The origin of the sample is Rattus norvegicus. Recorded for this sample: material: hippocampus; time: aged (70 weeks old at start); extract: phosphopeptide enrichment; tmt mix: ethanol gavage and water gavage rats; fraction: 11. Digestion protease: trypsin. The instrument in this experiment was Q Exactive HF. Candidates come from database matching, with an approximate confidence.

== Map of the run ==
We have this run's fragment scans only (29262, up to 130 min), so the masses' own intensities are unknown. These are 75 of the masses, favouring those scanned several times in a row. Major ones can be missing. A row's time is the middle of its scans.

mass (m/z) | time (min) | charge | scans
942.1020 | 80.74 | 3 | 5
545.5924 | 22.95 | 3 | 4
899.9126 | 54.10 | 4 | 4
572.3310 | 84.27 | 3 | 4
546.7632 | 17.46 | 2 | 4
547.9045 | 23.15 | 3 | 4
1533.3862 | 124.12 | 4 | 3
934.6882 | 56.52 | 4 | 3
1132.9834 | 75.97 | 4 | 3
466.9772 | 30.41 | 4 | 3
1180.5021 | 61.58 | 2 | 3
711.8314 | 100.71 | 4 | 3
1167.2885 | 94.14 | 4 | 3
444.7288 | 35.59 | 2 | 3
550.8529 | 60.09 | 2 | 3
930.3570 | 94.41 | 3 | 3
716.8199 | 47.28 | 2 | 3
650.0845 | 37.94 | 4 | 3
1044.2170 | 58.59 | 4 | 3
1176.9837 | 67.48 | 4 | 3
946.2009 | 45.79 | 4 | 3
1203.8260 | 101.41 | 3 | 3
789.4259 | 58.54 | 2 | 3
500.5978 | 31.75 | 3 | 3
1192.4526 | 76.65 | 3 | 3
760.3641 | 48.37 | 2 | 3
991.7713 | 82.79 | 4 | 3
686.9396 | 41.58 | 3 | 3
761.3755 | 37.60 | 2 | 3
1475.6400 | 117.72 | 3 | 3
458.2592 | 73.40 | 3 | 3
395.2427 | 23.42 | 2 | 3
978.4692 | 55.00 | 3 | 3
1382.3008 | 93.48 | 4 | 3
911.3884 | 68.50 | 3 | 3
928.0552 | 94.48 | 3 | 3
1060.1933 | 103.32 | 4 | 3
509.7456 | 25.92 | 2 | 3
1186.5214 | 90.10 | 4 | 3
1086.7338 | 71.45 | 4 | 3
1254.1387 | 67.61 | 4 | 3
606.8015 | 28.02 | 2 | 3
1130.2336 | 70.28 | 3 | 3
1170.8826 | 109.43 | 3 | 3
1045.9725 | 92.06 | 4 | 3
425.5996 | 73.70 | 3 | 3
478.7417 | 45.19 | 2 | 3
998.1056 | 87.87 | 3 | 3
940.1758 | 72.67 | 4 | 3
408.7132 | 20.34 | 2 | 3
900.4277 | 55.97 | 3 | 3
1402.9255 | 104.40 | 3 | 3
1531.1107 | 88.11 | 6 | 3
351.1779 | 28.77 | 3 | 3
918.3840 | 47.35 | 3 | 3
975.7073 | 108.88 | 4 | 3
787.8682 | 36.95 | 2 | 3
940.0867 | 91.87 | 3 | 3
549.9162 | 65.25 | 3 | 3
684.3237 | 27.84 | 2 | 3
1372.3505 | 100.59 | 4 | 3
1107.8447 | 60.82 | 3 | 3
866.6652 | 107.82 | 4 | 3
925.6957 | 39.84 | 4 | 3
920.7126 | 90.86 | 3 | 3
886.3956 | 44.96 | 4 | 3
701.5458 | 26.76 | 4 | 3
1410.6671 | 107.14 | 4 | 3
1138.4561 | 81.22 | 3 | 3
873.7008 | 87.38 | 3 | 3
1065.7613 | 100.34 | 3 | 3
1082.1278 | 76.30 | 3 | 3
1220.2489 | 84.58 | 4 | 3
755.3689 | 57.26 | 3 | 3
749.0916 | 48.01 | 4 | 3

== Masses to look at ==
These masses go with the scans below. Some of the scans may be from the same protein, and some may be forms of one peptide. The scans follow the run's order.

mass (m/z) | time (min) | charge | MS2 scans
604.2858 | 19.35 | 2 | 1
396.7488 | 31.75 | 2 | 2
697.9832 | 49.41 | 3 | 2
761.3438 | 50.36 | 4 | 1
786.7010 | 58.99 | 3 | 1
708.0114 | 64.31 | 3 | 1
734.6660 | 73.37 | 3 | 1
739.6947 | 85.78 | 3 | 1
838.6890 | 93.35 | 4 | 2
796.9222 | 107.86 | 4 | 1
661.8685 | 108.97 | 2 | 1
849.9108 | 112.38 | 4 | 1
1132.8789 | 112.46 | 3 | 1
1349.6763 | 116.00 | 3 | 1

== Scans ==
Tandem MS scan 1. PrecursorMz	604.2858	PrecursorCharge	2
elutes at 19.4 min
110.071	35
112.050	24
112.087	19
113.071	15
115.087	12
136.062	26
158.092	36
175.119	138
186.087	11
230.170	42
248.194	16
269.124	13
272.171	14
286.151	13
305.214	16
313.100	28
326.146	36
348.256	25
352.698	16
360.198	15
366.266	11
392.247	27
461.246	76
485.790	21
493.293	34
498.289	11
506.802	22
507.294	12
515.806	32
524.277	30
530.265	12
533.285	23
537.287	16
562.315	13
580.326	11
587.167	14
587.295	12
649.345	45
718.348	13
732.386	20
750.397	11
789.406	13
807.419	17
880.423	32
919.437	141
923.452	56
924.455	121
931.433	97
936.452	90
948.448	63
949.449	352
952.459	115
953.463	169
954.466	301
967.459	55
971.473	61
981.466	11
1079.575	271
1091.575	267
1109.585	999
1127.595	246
Matched peaks: 175.119 (y1 +R); 360.198 (y3 +GQ); 461.246 (y4 +T); 392.247 (b1 +[+304.2071]-S); 493.293 (b2 +T); 580.326 (b3 +S); 158.092 (y1-NH3); 286.151 (y2-NH3); 530.265 (y5-H3PO4); 718.348 (y7-H3PO4); 562.315 (b3-H2O); 649.345 (b4-H3PO4); 750.397 (b5-H3PO4); 807.419 (b6-H3PO4); 112.087 (immonium R-NH3); 305.214 (intact tag)
Possible sequences:
1. [+304.2071]-STSS[+79.9663]TGQR: 85%
2. none of these: 15%
Protein: Potassium voltage-gated channel subfamily KQT member 2 (Kcnq2, O88943)

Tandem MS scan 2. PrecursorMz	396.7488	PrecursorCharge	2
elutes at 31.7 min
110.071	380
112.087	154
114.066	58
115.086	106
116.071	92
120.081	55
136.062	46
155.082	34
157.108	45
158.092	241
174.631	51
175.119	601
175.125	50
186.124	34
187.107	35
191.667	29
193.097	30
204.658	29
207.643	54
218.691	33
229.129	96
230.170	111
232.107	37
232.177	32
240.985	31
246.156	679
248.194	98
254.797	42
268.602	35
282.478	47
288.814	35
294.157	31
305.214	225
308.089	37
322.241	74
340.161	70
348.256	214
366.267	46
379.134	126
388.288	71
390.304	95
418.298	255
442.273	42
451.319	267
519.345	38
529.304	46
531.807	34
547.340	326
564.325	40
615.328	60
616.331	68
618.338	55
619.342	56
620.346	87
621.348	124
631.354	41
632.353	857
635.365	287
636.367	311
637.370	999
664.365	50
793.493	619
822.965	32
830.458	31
Matched peaks: -
Possible sequences: no peptide assigned

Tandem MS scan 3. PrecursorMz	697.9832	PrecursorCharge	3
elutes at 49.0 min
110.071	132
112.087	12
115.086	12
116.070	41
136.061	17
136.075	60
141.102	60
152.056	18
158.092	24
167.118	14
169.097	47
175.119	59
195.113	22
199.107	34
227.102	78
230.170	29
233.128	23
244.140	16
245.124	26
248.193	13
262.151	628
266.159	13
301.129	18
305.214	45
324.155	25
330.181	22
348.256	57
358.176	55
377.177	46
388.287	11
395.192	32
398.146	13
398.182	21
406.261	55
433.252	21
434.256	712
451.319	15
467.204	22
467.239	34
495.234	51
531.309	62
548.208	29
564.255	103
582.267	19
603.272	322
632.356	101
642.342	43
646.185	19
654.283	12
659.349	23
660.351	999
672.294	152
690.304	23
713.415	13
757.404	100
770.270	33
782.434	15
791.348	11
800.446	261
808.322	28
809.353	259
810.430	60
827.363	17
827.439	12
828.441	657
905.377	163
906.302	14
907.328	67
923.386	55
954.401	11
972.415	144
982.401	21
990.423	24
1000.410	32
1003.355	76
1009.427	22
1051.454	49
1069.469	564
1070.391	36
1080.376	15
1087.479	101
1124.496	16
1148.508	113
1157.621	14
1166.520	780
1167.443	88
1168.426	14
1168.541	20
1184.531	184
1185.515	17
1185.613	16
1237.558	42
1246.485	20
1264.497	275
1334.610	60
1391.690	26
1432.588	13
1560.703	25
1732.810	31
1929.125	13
Matched peaks: 175.119 (y1 +R); 262.151 (y2 +S); 377.177 (y3 +D); 603.272 (y5 +PE); 770.270 (y6 +S[+79.9663]); 907.328 (y7 +H); 1070.391 (y8 +Y); 1167.443 (y9 +P); 1264.497 (y10 +P); 1432.588 (y12 +PA); 434.256 (b1 +[+304.2071]-E); 531.309 (b2 +P); 660.351 (b3 +E); 757.404 (b4 +P); 828.441 (b5 +A); 1185.613 (b8 +PPY); 158.092 (y1-NH3); 244.140 (y2-H2O); 245.124 (y2-NH3); 672.294 (y6-H3PO4); 809.353 (y7-H3PO4); 972.415 (y8-H3PO4); 1069.469 (y9-H3PO4); 1166.520 (y10-H3PO4); 1246.485 (y10-H2O); 1237.558 (y11-H3PO4); 1334.610 (y12-H3PO4); 1560.703 (y14-H3PO4); 642.342 (b3-H2O); 810.430 (b5-H2O); 1391.690 (b10-H3PO4); 1732.810 (b13-H3PO4); 406.261 (a1); 632.356 (a3); 800.446 (a5); 1157.621 (a8); 141.102 (int PA-CO); 167.118 (int PP-CO); 169.097 (int PA); 195.113 (int PP); 199.107 (int PE-CO); 227.102 (int PE); 301.129 (int YH); 324.155 (int PEP); 358.176 (int PPY); 395.192 (int PEPA); 398.182 (int PYH); 495.234 (int PPYH); 110.071 (immonium H); 112.087 (immonium R-NH3); 136.075 (immonium Y); 305.214 (intact tag)
Possible sequences:
1. [+304.2071]-EPEPAPPYHS[+79.9663]PEDSR: 99%
Protein: Potassium voltage-gated channel subfamily KQT member 2 (Kcnq2, O88943)

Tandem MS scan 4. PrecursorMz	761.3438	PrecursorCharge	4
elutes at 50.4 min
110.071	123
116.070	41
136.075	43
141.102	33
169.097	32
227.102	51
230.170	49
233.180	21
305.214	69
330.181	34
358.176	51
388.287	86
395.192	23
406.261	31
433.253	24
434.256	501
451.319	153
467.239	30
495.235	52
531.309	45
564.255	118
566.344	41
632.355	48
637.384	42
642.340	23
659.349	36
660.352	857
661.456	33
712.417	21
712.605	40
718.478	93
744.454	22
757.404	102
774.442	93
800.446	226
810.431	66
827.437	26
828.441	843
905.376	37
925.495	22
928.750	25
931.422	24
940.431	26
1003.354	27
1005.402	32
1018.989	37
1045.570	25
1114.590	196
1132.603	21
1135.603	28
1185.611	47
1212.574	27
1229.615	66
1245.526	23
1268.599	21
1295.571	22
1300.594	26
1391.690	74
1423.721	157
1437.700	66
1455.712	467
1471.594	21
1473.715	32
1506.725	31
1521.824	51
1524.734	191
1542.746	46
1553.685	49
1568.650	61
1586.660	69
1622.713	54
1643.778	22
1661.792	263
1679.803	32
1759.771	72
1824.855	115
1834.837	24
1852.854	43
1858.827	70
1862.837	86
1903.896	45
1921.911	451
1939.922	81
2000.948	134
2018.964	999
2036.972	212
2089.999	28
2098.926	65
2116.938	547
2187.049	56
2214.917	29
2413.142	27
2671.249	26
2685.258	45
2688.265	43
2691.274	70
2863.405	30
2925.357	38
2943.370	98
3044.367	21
Compared with scan 3, the neutral mass is about 950.42 Da heavier. Shared peaks include that scan's b1, b2, b3, b4, b5 and b8. Shifted by that mass: scan 3's y2 to 1212.574 (y7 here), y5 to 1553.685 (y10 here), y10 to 2214.917 (y15 here).
Matched peaks: 451.319 (y1 +K[+304.2071]); 566.344 (y2 +D); 637.384 (y3 +A); 774.442 (y4 +H); 1045.570 (y6 +RD); 1212.574 (y7 +S[+79.9663]); 1553.685 (y10 +PED); 2214.917 (y15); 434.256 (b1 +[+304.2071]-E); 531.309 (b2 +P); 660.352 (b3 +E); 757.404 (b4 +P); 828.441 (b5 +A); 925.495 (b6 +P); 1185.611 (b8 +PY); 1114.590 (y7-H3PO4); 1229.615 (y8-H3PO4); 1455.712 (y10-H3PO4); 1622.713 (y11-H3PO4); 1759.771 (y12-H3PO4); 2116.938 (y15-H3PO4); 642.340 (b3-H2O); 810.431 (b5-H2O); 1391.690 (b10-H3PO4); 406.261 (a1); 632.355 (a3); 800.446 (a5); 141.102 (int PA-CO); 169.097 (int PA); 227.102 (int PE); 358.176 (int PPY); 395.192 (int PEPA); 495.235 (int PPYH); 110.071 (immonium H); 136.075 (immonium Y); 305.214 (intact tag)
Possible sequences:
1. [+304.2071]-EPEPAPPYHS[+79.9663]PEDS[+79.9663]RDHADK[+304.2071]: 99%
Protein: Potassium voltage-gated channel subfamily KQT member 2 (Kcnq2, O88943)

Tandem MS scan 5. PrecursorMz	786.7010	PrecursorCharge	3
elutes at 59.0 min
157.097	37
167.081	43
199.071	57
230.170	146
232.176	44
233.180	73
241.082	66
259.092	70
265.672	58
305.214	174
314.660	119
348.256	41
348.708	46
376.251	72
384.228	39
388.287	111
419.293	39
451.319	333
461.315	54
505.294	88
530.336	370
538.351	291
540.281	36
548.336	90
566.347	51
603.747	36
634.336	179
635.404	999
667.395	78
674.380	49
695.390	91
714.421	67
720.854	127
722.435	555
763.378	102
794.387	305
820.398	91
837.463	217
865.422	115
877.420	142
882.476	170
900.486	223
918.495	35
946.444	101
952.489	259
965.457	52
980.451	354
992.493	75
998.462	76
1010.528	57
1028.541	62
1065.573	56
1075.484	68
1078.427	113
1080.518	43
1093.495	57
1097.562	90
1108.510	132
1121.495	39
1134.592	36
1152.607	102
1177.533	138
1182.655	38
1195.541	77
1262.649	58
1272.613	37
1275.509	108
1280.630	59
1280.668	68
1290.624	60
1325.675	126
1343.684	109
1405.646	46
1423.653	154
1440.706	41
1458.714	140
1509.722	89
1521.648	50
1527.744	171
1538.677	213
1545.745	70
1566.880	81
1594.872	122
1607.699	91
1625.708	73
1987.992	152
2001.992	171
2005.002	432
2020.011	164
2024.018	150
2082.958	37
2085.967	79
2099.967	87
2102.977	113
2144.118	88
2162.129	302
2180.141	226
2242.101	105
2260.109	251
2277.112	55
Matched peaks: 451.319 (y1 +K[+304.2071]); 538.351 (y2 +S); 635.404 (y3 +P); 722.435 (y4 +S); 837.463 (y5 +D); 952.489 (y6 +D); 1065.573 (y7 +L); 1152.607 (y8 +S); 1280.668 (y9 +Q); 461.315 (b1 +[+304.2071]-R); 314.660 (b2 2+ +S[+79.9663]); 1078.427 (b6); 603.747 (b7 2+ +Q); 1134.592 (y8-H2O); 1262.649 (y9-H2O); 530.336 (b2-H3PO4); 265.672 (b2-H3PO4 2+); 794.387 (b4-H3PO4); 865.422 (b5-H3PO4); 980.451 (b6-H3PO4); 1108.510 (b7-H3PO4); 1195.541 (b8-H3PO4); 1275.509 (b8-H2O); 1423.653 (b10-H3PO4); 1538.677 (b11-H3PO4); 1625.708 (b12-H3PO4); 305.214 (intact tag)
Possible sequences:
1. [+304.2071]-RS[+79.9663]PS[+79.9663]ADQSLDDSPSK[+304.2071]: 95%
2. [+304.2071]-RS[+79.9663]PSADQS[+79.9663]LDDSPSK[+304.2071]: 5%
The peaks do not settle the modification site.
Protein: Potassium voltage-gated channel subfamily KQT member 2 (Kcnq2, O88943)

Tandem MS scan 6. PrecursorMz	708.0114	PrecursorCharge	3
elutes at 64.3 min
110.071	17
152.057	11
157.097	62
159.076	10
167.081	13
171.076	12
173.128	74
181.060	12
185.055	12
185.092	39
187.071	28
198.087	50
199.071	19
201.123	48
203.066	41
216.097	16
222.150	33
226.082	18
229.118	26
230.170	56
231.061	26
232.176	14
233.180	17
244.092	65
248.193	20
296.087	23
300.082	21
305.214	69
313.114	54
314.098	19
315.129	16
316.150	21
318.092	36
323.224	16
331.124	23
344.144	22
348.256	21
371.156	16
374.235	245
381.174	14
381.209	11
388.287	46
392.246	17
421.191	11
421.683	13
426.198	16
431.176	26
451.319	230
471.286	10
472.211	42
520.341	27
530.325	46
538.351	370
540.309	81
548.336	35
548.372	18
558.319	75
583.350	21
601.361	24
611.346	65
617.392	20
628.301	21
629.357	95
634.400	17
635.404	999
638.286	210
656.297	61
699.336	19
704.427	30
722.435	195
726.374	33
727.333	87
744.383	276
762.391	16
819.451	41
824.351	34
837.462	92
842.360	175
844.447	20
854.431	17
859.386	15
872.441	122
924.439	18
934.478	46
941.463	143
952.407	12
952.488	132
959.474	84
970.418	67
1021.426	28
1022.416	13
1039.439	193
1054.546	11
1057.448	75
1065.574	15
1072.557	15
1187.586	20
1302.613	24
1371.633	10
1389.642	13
Relative to scan 5, this peptide measures about 236.07 Da lighter. Recurring here: scan 5's y1, y2, y3, y4, y5, y6 and y7. Moved by the same mass: that scan's b6 to 842.360 (b5 here).
Matched peaks: 451.319 (y1 +K[+304.2071]); 538.351 (y2 +S); 635.404 (y3 +P); 722.435 (y4 +S); 837.462 (y5 +D); 952.488 (y6 +D); 1065.574 (y7 +L); 472.211 (b1 +[+304.2071]-S[+79.9663]); 656.297 (b3 +PS); 727.333 (b4 +A); 842.360 (b5 +D); 970.418 (b6 +Q); 1057.448 (b7 +S); 520.341 (y2-H2O); 617.392 (y3-H2O); 704.427 (y4-H2O); 819.451 (y5-H2O); 934.478 (y6-H2O); 471.286 (b2-H3PO4); 558.319 (b3-H3PO4); 638.286 (b3-H2O); 629.357 (b4-H3PO4); 744.383 (b5-H3PO4); 824.351 (b5-H2O); 872.441 (b6-H3PO4); 952.407 (b6-H2O); 959.474 (b7-H3PO4); 1039.439 (b7-H2O); 1072.557 (b8-H3PO4); 1187.586 (b9-H3PO4); 1302.613 (b10-H3PO4); 1389.642 (b11-H3PO4); 628.301 (a3); 699.336 (a4); 157.097 (int PS-CO); 159.076 (int SA); 167.081 (int PS-H2O); 173.128 (int SL-CO); 185.055 (int DS-H2O); 185.092 (int PS); 187.071 (int AD); 198.087 (int QS-H2O); 201.123 (int SL); 203.066 (int DS); 216.097 (int QS); 229.118 (int LD); 231.061 (int DD); 244.092 (int DQ); 300.082 (int DDS-H2O); 313.114 (int DQS-H2O); 315.129 (int ADQ); 316.150 (int SLD); 318.092 (int DDS); 331.124 (int DQS); 344.144 (int LDD); 371.156 (int PSAD); 431.176 (int SLDD); 305.214 (intact tag)
Possible sequences:
1. [+304.2071]-S[+79.9663]PSADQSLDDSPSK[+304.2071]: 98%
Protein: Potassium voltage-gated channel subfamily KQT member 2 (Kcnq2, O88943)

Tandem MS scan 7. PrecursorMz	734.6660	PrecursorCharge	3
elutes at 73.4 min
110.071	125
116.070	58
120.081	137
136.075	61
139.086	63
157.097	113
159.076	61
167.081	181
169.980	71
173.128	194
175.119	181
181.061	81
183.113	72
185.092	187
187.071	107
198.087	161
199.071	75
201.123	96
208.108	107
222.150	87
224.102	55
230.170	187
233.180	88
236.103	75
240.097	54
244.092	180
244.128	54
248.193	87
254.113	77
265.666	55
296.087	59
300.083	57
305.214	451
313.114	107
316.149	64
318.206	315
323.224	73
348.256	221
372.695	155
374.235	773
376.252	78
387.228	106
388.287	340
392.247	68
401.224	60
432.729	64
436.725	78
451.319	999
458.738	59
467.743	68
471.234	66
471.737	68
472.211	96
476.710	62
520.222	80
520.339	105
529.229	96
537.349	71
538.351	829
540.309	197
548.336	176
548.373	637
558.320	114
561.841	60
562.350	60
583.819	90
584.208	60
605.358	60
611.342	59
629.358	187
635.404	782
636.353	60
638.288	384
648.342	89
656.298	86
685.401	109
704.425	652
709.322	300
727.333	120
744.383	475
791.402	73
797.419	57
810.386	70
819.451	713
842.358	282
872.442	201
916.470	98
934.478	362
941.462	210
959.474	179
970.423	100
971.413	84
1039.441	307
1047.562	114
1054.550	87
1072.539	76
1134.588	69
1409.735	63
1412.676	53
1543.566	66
Compared with scan 6, the neutral mass is about 79.96 Da heavier. Recurring here: scan 6's b1, b3, b4, b5, b6, y1, y2 and y3.
Matched peaks: 451.319 (y1 +K[+304.2071]); 538.351 (y2 +S); 635.404 (y3 +P); 318.206 (y3 2+); 472.211 (b1 +[+304.2071]-S[+79.9663]); 656.298 (b3 +PS); 727.333 (b4 +A); 842.358 (b5 +D); 970.423 (b6 +Q); 520.339 (y2-H2O); 704.425 (y4-H3PO4); 819.451 (y5-H3PO4); 934.478 (y6-H3PO4); 467.743 (y6-H3PO4 2+); 1047.562 (y7-H3PO4); 1134.588 (y8-H3PO4); 558.320 (b3-H3PO4); 638.288 (b3-H2O); 629.358 (b4-H3PO4); 709.322 (b4-H2O); 744.383 (b5-H3PO4); 872.442 (b6-H3PO4); 959.474 (b7-H3PO4); 1039.441 (b7-H2O); 157.097 (int PS-CO); 159.076 (int SA); 167.081 (int PS-H2O); 173.128 (int SL-CO); 183.113 (int SL-H2O); 185.092 (int PS); 187.071 (int AD); 201.123 (int SL); 244.092 (int DQ); 316.149 (int SLD); 305.214 (intact tag)
Possible sequences:
1. [+304.2071]-S[+79.9663]PSADQSLDDS[+79.9663]PSK[+304.2071]: 99%
Protein: Potassium voltage-gated channel subfamily KQT member 2 (Kcnq2, O88943)

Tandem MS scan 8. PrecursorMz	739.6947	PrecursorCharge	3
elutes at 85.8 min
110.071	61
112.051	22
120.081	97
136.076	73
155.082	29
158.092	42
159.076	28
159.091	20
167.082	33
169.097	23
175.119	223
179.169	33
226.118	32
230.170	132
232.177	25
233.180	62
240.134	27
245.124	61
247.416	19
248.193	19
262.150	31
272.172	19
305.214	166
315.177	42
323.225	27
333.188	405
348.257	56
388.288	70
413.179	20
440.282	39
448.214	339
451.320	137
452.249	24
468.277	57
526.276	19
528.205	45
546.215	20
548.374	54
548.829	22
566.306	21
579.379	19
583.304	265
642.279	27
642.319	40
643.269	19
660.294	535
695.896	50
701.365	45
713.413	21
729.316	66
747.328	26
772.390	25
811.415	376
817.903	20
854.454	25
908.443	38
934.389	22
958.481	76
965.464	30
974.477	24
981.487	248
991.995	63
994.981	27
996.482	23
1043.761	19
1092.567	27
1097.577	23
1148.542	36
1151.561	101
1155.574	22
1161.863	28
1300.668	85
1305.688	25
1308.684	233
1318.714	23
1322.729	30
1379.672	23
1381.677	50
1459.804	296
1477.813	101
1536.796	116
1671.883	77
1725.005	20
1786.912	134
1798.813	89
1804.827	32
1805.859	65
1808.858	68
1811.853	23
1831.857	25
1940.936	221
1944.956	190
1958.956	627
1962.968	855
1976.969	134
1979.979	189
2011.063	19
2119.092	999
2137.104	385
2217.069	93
Matched peaks: 175.119 (y1 +R); 262.150 (y2 +S); 333.188 (y3 +A); 448.214 (y4 +D); 660.294 (y6 +PD); 468.277 (b1 +[+304.2071]-Y); 583.304 (b2 +D); 811.415 (b4 +LD); 958.481 (b5 +F); 695.896 (b6 2+ +K[+304.2071]); 158.092 (y1-NH3); 245.124 (y2-NH3); 315.177 (y3-H2O); 546.215 (y5-NH3); 642.279 (y6-H2O); 643.269 (y6-NH3); 729.316 (y7-H3PO4); 1308.684 (y9-H3PO4); 1536.796 (y11-H3PO4); 1459.804 (b7-H3PO4); 1671.883 (b9-H3PO4); 1786.912 (b10-H3PO4); 440.282 (a1); 2217.069 (p); 120.081 (immonium F); 136.076 (immonium Y); 305.214 (intact tag)
Possible sequences:
1. [+304.2071]-YDLDFK[+304.2071]S[+79.9663]PDDASR: 99%
Protein: Alpha-enolase (Eno1, P04764)

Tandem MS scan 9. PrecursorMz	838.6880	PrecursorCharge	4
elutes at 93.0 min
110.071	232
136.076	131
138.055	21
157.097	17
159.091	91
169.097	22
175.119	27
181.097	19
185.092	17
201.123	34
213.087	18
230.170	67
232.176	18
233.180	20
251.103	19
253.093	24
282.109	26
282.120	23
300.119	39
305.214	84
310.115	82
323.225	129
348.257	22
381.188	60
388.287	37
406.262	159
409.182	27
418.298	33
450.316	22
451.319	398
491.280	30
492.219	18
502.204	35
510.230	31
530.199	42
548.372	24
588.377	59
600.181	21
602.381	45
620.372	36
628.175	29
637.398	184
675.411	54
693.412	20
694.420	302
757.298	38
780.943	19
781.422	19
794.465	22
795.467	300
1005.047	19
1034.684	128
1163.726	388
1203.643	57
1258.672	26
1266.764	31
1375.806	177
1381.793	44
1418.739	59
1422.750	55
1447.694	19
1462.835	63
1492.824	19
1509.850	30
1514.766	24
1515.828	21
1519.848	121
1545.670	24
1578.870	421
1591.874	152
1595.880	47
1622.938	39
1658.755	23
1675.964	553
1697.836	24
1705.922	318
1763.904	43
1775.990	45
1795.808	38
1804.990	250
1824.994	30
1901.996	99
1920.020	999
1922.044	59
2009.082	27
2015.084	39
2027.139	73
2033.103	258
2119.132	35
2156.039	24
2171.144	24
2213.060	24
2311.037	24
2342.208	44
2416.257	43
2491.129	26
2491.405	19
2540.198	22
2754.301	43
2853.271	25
Matched peaks: 451.319 (y1 +K[+304.2071]); 637.398 (y2 +W); 694.420 (y3 +G); 795.467 (y4 +T); 406.262 (b1 +[+304.2071]-T); 602.381 (b3 +PV); 1034.684 (b4 +K[+304.2071]); 1163.726 (b5 +E); 1375.806 (b7 +PN[+0.9840]); 1462.835 (b8 +S); 1591.874 (b9 +E); 1705.922 (b10 +N); 1804.990 (b11 +V); 1920.020 (b12 +D); 2033.103 (b13 +I); 620.372 (y2-NH3); 1901.996 (b12-H2O); 2015.084 (b13-H2O); 157.097 (int GV); 185.092 (int PN[+0.9840]-CO); 201.123 (int IS); 213.087 (int PN[+0.9840]); 282.109 (int PN[+0.9840]S-H2O); 300.119 (int PN[+0.9840]S); 159.091 (immonium W); 305.214 (intact tag)
Possible sequences:
1. [+304.2071]-TPVK[+304.2071]EPN[+0.9840]SENVDISS[+79.9663]GGGVTGWK[+304.2071]: 90%
Protein: Ras-related protein Rab-10 (Rab10, P35281)

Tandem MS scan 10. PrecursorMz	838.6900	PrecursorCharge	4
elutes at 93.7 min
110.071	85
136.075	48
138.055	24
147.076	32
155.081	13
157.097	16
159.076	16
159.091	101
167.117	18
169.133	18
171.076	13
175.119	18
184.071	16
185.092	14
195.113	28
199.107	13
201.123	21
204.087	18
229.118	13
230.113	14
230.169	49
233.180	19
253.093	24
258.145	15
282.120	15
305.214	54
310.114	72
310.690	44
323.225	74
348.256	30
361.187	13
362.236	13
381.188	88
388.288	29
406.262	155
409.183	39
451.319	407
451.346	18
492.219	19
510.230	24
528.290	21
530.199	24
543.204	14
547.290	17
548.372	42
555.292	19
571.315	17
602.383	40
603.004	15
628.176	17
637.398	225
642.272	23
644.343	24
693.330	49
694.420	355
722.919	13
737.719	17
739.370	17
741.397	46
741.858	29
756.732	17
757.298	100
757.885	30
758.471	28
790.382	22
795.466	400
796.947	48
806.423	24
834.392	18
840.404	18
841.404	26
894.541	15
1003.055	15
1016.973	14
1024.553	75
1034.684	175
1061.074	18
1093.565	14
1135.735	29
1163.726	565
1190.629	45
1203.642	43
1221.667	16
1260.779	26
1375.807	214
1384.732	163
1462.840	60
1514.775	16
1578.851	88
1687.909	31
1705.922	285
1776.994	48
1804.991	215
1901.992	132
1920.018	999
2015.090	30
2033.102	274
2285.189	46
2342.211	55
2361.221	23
Same precursor as scan 9. A modification may sit on another residue here, which would move the fragments between the two sites. Shared peaks include scan 9's b10, b11, b12, b13, y1, y2, y3 and y4.
Matched peaks: 451.319 (y1 +K[+304.2071]); 637.398 (y2 +W); 694.420 (y3 +G); 795.466 (y4 +T); 894.541 (y5 +V); 406.262 (b1 +[+304.2071]-T); 602.383 (b3 +PV); 1034.684 (b4 +K[+304.2071]); 1163.726 (b5 +E); 1260.779 (b6 +P); 1375.807 (b7 +N[+0.9840]); 1462.840 (b8 +S); 1705.922 (b10 +EN); 1804.991 (b11 +V); 1920.018 (b12 +D); 2033.102 (b13 +I); 310.690 (y2-NH3 2+); 722.919 (b8-H2O 2+); 1687.909 (b10-H2O); 1901.992 (b12-H2O); 2015.090 (b13-H2O); 1135.735 (a5); 1776.994 (a11); 157.097 (int GV); 159.076 (int TG); 201.123 (int VT); 229.118 (int DI); 258.145 (int GVT); 543.204 (int PN[+0.9840]SEN); 642.272 (int PN[+0.9840]SENV); 758.471 (int PVK[+304.2071]E); 159.091 (immonium W); 305.214 (intact tag)
Possible sequences:
1. [+304.2071]-TPVK[+304.2071]EPN[+0.9840]SENVDIS[+79.9663]SGGGVTGWK[+304.2071]: 90%
Protein: Ras-related protein Rab-10 (Rab10, P35281)

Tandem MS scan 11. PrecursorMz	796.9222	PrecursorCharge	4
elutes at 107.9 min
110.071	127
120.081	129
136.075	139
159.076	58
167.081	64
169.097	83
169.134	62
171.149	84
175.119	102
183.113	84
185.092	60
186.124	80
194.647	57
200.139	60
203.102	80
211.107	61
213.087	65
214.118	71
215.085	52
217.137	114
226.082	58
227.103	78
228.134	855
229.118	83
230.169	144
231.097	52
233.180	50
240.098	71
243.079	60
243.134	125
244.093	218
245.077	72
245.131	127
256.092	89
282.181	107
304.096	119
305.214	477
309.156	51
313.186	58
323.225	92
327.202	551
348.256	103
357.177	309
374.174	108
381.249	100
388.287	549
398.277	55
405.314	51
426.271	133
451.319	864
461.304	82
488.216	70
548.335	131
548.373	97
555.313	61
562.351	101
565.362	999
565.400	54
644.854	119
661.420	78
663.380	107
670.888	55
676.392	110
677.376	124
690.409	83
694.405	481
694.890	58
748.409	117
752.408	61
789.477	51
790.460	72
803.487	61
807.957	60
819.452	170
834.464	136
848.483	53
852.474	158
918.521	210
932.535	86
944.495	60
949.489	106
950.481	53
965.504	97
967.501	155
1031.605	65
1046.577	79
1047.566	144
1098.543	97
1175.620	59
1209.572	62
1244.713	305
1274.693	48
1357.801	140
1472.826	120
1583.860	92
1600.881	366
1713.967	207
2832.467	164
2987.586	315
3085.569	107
Matched peaks: 451.319 (y1 +K[+304.2071]); 565.362 (y2 +N); 694.405 (y3 +E); 852.474 (y5 +GT); 967.501 (y6 +D); 1098.543 (y7 +M); 228.134 (b2 +LN); 327.202 (b3 +V); 426.271 (b4 +V); 555.313 (b5 +E); 1244.713 (b8 +QEK[+304.2071]); 1357.801 (b9 +I); 1472.826 (b10 +D); 1600.881 (b11 +Q); 1713.967 (b12 +L); 548.335 (y2-NH3); 676.392 (y3-H2O); 677.376 (y3-NH3); 834.464 (y5-H2O); 949.489 (y6-H2O); 950.481 (y6-NH3); 1209.572 (y8-H2O); 211.107 (b2-NH3); 670.888 (b9-NH3 2+); 1583.860 (b11-NH3); 848.483 (b12-H2O 2+); 200.139 (a2); 398.277 (a4); 159.076 (int GT); 186.124 (int NV-CO); 203.102 (int TE-CO); 213.087 (int TE-H2O); 214.118 (int NV); 217.137 (int LM-CO); 229.118 (int VE); 231.097 (int TE); 243.134 (int IE); 244.093 (int DQ); 245.131 (int LM); 304.096 (int MDG); 313.186 (int NVV); 357.177 (int VEQ); 374.174 (int MIE); 488.216 (int DQLM); 562.351 (int EK[+304.2071]); 661.420 (int K[+304.2071]ID); 690.409 (int QEK[+304.2071]); 789.477 (int K[+304.2071]IDQ); 790.460 (int EK[+304.2071]ID); 819.452 (int EQEK[+304.2071]); 305.214 (intact tag)
Possible sequences:
1. LNVVEQEK[+304.2071]IDQLMIEMDGTENK[+304.2071]: 99%
Protein: Alpha-enolase (Eno1, P04764)

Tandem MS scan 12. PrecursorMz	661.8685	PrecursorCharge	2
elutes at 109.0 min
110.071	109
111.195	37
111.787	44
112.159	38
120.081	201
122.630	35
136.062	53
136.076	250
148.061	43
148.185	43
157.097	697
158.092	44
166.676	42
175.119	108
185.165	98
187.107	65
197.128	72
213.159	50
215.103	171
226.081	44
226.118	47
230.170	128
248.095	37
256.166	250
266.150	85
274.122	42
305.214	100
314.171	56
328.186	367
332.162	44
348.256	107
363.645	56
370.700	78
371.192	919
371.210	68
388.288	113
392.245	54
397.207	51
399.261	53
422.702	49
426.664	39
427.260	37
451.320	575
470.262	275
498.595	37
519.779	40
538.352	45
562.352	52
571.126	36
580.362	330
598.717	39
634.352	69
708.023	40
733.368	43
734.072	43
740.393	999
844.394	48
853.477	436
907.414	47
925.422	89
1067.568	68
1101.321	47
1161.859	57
Matched peaks: 451.320 (y1 +K[+304.2071]); 538.352 (y2 +S); 215.103 (b2 +[+42.0106]-TA); 328.186 (b3 +I); 397.207 (b4-H2O); 187.107 (a2); 305.214 (intact tag)
Possible sequences:
1. [+42.0106]-TAISPIC[+57.0215]SK[+304.2071]: 30%
2. none of these: 70%
Protein: RCG62570 (rCG_62570, A6J654), if the peptide is right

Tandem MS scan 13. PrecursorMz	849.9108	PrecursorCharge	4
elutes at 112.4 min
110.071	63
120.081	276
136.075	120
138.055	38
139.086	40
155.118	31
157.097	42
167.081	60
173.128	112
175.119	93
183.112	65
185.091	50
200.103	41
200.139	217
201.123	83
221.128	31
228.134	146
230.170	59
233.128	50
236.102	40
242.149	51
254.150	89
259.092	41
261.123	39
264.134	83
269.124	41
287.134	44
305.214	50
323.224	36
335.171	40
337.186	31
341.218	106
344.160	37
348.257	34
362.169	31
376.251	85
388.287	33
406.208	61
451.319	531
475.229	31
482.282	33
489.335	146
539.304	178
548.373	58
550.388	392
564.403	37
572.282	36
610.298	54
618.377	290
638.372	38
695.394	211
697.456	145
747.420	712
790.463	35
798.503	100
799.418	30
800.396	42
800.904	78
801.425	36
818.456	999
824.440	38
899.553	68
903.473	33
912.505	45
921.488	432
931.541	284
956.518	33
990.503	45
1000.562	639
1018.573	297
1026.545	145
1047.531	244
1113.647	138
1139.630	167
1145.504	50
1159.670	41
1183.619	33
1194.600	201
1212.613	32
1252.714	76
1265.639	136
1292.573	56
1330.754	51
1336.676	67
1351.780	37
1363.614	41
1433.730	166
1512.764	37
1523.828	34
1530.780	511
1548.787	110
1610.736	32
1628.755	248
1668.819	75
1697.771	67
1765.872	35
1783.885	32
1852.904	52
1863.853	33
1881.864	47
Matched peaks: 175.119 (y1 +R); 482.282 (y4 +GHL); 539.304 (y5 +G); 638.372 (y6 +V); 695.394 (y7 +G); 824.440 (y8 +E); 921.488 (y9 +P); 1145.504 (y11 +GS[+79.9663]); 1292.573 (y12 +F); 1363.614 (y13 +A); 1628.755 (y16 +PPA); 376.251 (b1 +[+304.2071]-A); 489.335 (b2 +L); 618.377 (b3 +E); 747.420 (b4 +E); 818.456 (b5 +A); 931.541 (b6 +L); 1018.573 (b7 +S); 1330.754 (b10 +IQA); 903.473 (y9-H2O); 990.503 (y10-H3PO4); 1047.531 (y11-H3PO4); 1194.600 (y12-H3PO4); 1265.639 (y13-H3PO4); 1336.676 (y14-H3PO4); 1433.730 (y15-H3PO4); 1530.780 (y16-H3PO4); 1610.736 (y16-H2O); 1697.771 (y17-H3PO4); 1881.864 (y19-H3PO4); 1000.562 (b7-H2O); 1113.647 (b8-H2O); 348.257 (a1); 790.463 (a5); 157.097 (int GV); 167.081 (int SP-H2O); 173.128 (int LS-CO); 183.112 (int LS-H2O); 185.091 (int SP); 200.103 (int QA); 201.123 (int LS); 242.149 (int IQ); 259.092 (int EE); 269.124 (int QAS-H2O); 287.134 (int QAS); 337.186 (int PPAA); 110.071 (immonium H); 120.081 (immonium F); 305.214 (intact tag)
Possible sequences:
1. [+304.2071]-ALEEALSIQASPSS[+79.9663]PPAAFGS[+79.9663]PEGVGGHLR: 85%
2. [+304.2071]-ALEEALSIQAS[+79.9663]PSSPPAAFGS[+79.9663]PEGVGGHLR: 10%
The peaks do not settle the modification site.
Protein: TNFAIP3-interacting protein 1 (Tnip1, A6HEJ9)

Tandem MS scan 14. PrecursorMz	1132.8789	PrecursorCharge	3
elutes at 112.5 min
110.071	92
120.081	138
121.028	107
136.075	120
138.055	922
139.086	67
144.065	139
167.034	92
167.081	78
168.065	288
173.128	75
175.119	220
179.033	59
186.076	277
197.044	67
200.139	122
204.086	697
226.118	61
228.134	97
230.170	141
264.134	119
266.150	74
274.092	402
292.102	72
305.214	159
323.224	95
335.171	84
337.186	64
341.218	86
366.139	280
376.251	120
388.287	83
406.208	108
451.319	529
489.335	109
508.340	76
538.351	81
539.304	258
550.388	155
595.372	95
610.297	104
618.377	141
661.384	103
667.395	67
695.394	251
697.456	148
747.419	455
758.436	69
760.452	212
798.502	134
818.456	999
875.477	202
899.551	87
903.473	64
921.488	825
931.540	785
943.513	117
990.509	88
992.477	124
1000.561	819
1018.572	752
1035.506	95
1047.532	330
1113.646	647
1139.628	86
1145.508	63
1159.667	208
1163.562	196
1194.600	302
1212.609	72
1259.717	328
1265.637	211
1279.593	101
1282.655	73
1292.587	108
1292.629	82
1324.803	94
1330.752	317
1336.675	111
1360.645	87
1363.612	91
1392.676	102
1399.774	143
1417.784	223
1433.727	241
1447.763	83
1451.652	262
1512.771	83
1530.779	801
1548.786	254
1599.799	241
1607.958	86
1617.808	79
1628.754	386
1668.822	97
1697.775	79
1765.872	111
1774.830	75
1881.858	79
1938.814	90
The same neutral mass as scan 13, in a different charge state and at about the same time. The peaks in common include scan 13's y1, y5, y7, y9, y11, y12, y13 and y16.
Matched peaks: 175.119 (y1 +R); 539.304 (y5); 695.394 (y7 +GV); 921.488 (y9 +PE); 1145.508 (y11 +GS[+79.9663]); 1292.587 (y12 +F); 1363.612 (y13 +A); 1628.754 (y16 +PPA); 376.251 (b1 +[+304.2071]-A); 489.335 (b2 +L); 618.377 (b3 +E); 747.419 (b4 +E); 818.456 (b5 +A); 931.540 (b6 +L); 1018.572 (b7 +S); 1259.717 (b9 +IQ); 1330.752 (b10 +A); 1417.784 (b11 +S); 903.473 (y9-H2O); 990.509 (y10-H3PO4); 1047.532 (y11-H3PO4); 1194.600 (y12-H3PO4); 1265.637 (y13-H3PO4); 1336.675 (y14-H3PO4); 1433.727 (y15-H3PO4); 1530.779 (y16-H3PO4); 1697.775 (y17-H3PO4); 1881.858 (y19-H3PO4); 1000.561 (b7-H2O); 1113.646 (b8-H2O); 1399.774 (b11-H2O); 266.150 (int PPA); 337.186 (int PPAA); 110.071 (immonium H); 120.081 (immonium F); 305.214 (intact tag)
Possible sequences:
1. [+304.2071]-ALEEALSIQASPSS[+79.9663]PPAAFGS[+79.9663]PEGVGGHLR: 80%
2. [+304.2071]-ALEEALSIQASPS[+79.9663]SPPAAFGS[+79.9663]PEGVGGHLR: 15%
The peaks do not settle the modification site.
Protein: TNFAIP3-interacting protein 1 (Tnip1, A6HEJ9)

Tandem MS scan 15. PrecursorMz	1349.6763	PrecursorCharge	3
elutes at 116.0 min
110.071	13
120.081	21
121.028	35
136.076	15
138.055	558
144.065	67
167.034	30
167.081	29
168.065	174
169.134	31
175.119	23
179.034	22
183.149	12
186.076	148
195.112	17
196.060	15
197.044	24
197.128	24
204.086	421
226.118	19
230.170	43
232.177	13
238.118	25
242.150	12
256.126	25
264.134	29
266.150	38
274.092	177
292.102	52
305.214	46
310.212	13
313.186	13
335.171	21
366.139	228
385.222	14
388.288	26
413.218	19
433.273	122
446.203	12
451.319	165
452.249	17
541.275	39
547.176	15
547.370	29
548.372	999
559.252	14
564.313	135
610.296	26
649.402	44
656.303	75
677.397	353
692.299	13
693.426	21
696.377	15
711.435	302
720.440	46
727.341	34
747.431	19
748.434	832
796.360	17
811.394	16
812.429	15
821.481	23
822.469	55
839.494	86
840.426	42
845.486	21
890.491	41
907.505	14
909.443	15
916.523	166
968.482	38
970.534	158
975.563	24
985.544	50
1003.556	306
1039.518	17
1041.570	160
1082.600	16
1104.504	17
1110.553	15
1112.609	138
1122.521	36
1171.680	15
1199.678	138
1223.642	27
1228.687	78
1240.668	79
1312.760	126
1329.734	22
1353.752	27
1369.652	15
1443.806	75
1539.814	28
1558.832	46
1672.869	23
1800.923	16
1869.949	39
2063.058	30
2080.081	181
Matched peaks: 451.319 (y1 +K[+304.2071]); 548.372 (y2 +P); 711.435 (y3 +Y); 839.494 (y4 +Q); 970.534 (y5 +M); 1041.570 (y6 +A); 1112.609 (y7 +A); 1240.668 (y8 +Q); 1353.752 (y9 +L); 1539.814 (y11 +DA); 2080.081 (y16); 433.273 (b1 +[+304.2071]-Q); 564.313 (b2 +M); 677.397 (b3 +L); 748.434 (b4 +A); 845.486 (b5 +P); 916.523 (b6 +A); 1003.556 (b7 +S); 1199.678 (b9 +PV); 1312.760 (b10 +L); 1443.806 (b11 +M); 1558.832 (b12 +N[+0.9840]); 1672.869 (b14 +GG); 1800.923 (b15 +Q); 693.426 (y3-H2O); 821.481 (y4-H2O); 822.469 (y4-NH3); 1223.642 (y8-NH3); 2063.058 (y16-NH3); 985.544 (b7-H2O); 1082.600 (b8-H2O); 1869.949 (b16-H3PO4); 649.402 (a3); 720.440 (a4); 975.563 (a7); 1171.680 (a9); 169.134 (int PV-CO); 195.112 (int PP); 197.128 (int PV); 242.150 (int LQ); 266.150 (int PPA); 310.212 (int PVL); 313.186 (int ALQ); 413.218 (int PPAF); 452.249 (int PASPV); 541.275 (int PPAFQ); 559.252 (int PAFQD); 656.303 (int PPAFQD); 120.081 (immonium F); 136.076 (immonium Y); 305.214 (intact tag)
Possible sequences:
1. [+304.2071]-QMLAPASPVLMN[+0.9840]GGQS[+79.9663]PPAFQDALQAAMQYPK[+304.2071]: 90%
Protein: Dedicator of cytokinesis 9 (Dock9, F1LSM8)

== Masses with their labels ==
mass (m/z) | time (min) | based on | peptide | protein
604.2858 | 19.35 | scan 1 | [+304.2071]-STSS[+79.9663]TGQR | Kcnq2
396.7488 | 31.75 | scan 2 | unlabelled | -
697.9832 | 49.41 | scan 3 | [+304.2071]-EPEPAPPYHS[+79.9663]PEDSR | Kcnq2
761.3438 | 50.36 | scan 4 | [+304.2071]-EPEPAPPYHS[+79.9663]PEDS[+79.9663]RDHADK[+304.2071] | Kcnq2
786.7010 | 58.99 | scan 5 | [+304.2071]-RS[+79.9663]PS[+79.9663]ADQSLDDSPSK[+304.2071] (site uncertain) | Kcnq2
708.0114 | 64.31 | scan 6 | [+304.2071]-S[+79.9663]PSADQSLDDSPSK[+304.2071] | Kcnq2
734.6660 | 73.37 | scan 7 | [+304.2071]-S[+79.9663]PSADQSLDDS[+79.9663]PSK[+304.2071] | Kcnq2
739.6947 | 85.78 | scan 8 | [+304.2071]-YDLDFK[+304.2071]S[+79.9663]PDDASR | Eno1
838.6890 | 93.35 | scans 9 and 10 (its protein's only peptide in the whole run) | [+304.2071]-TPVK[+304.2071]EPN[+0.9840]SENVDISS[+79.9663]GGGVTGWK[+304.2071] | Rab10 (rests on one peptide)
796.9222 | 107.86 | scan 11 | LNVVEQEK[+304.2071]IDQLMIEMDGTENK[+304.2071] | Eno1
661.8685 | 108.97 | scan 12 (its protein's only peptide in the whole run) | [+42.0106]-TAISPIC[+57.0215]SK[+304.2071] (only a guess) | RCG62570 (A6J654), if the peptide is right (rests on one peptide)
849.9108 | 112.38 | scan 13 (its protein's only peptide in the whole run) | [+304.2071]-ALEEALSIQASPSS[+79.9663]PPAAFGS[+79.9663]PEGVGGHLR (site uncertain) | Tnip1 (rests on one peptide)
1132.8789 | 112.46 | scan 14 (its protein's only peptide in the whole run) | [+304.2071]-ALEEALSIQASPSS[+79.9663]PPAAFGS[+79.9663]PEGVGGHLR (site uncertain) | Tnip1 (rests on one peptide)
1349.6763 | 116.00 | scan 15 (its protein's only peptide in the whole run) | [+304.2071]-QMLAPASPVLMN[+0.9840]GGQS[+79.9663]PPAFQDALQAAMQYPK[+304.2071] | Dock9 (rests on one peptide)

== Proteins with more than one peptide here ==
- Scans 1, 3, 4, 5, 6 and 7: 5 peptides of Potassium voltage-gated channel subfamily KQT member 2 (Kcnq2, O88943). These scans cover residues 447-461, 646-665 and 675-682 of its 852 residues.
- Scans 8 and 11: 2 peptides of Alpha-enolase (Eno1, P04764). These scans cover residues 82-103 and 257-269 of its 434 residues.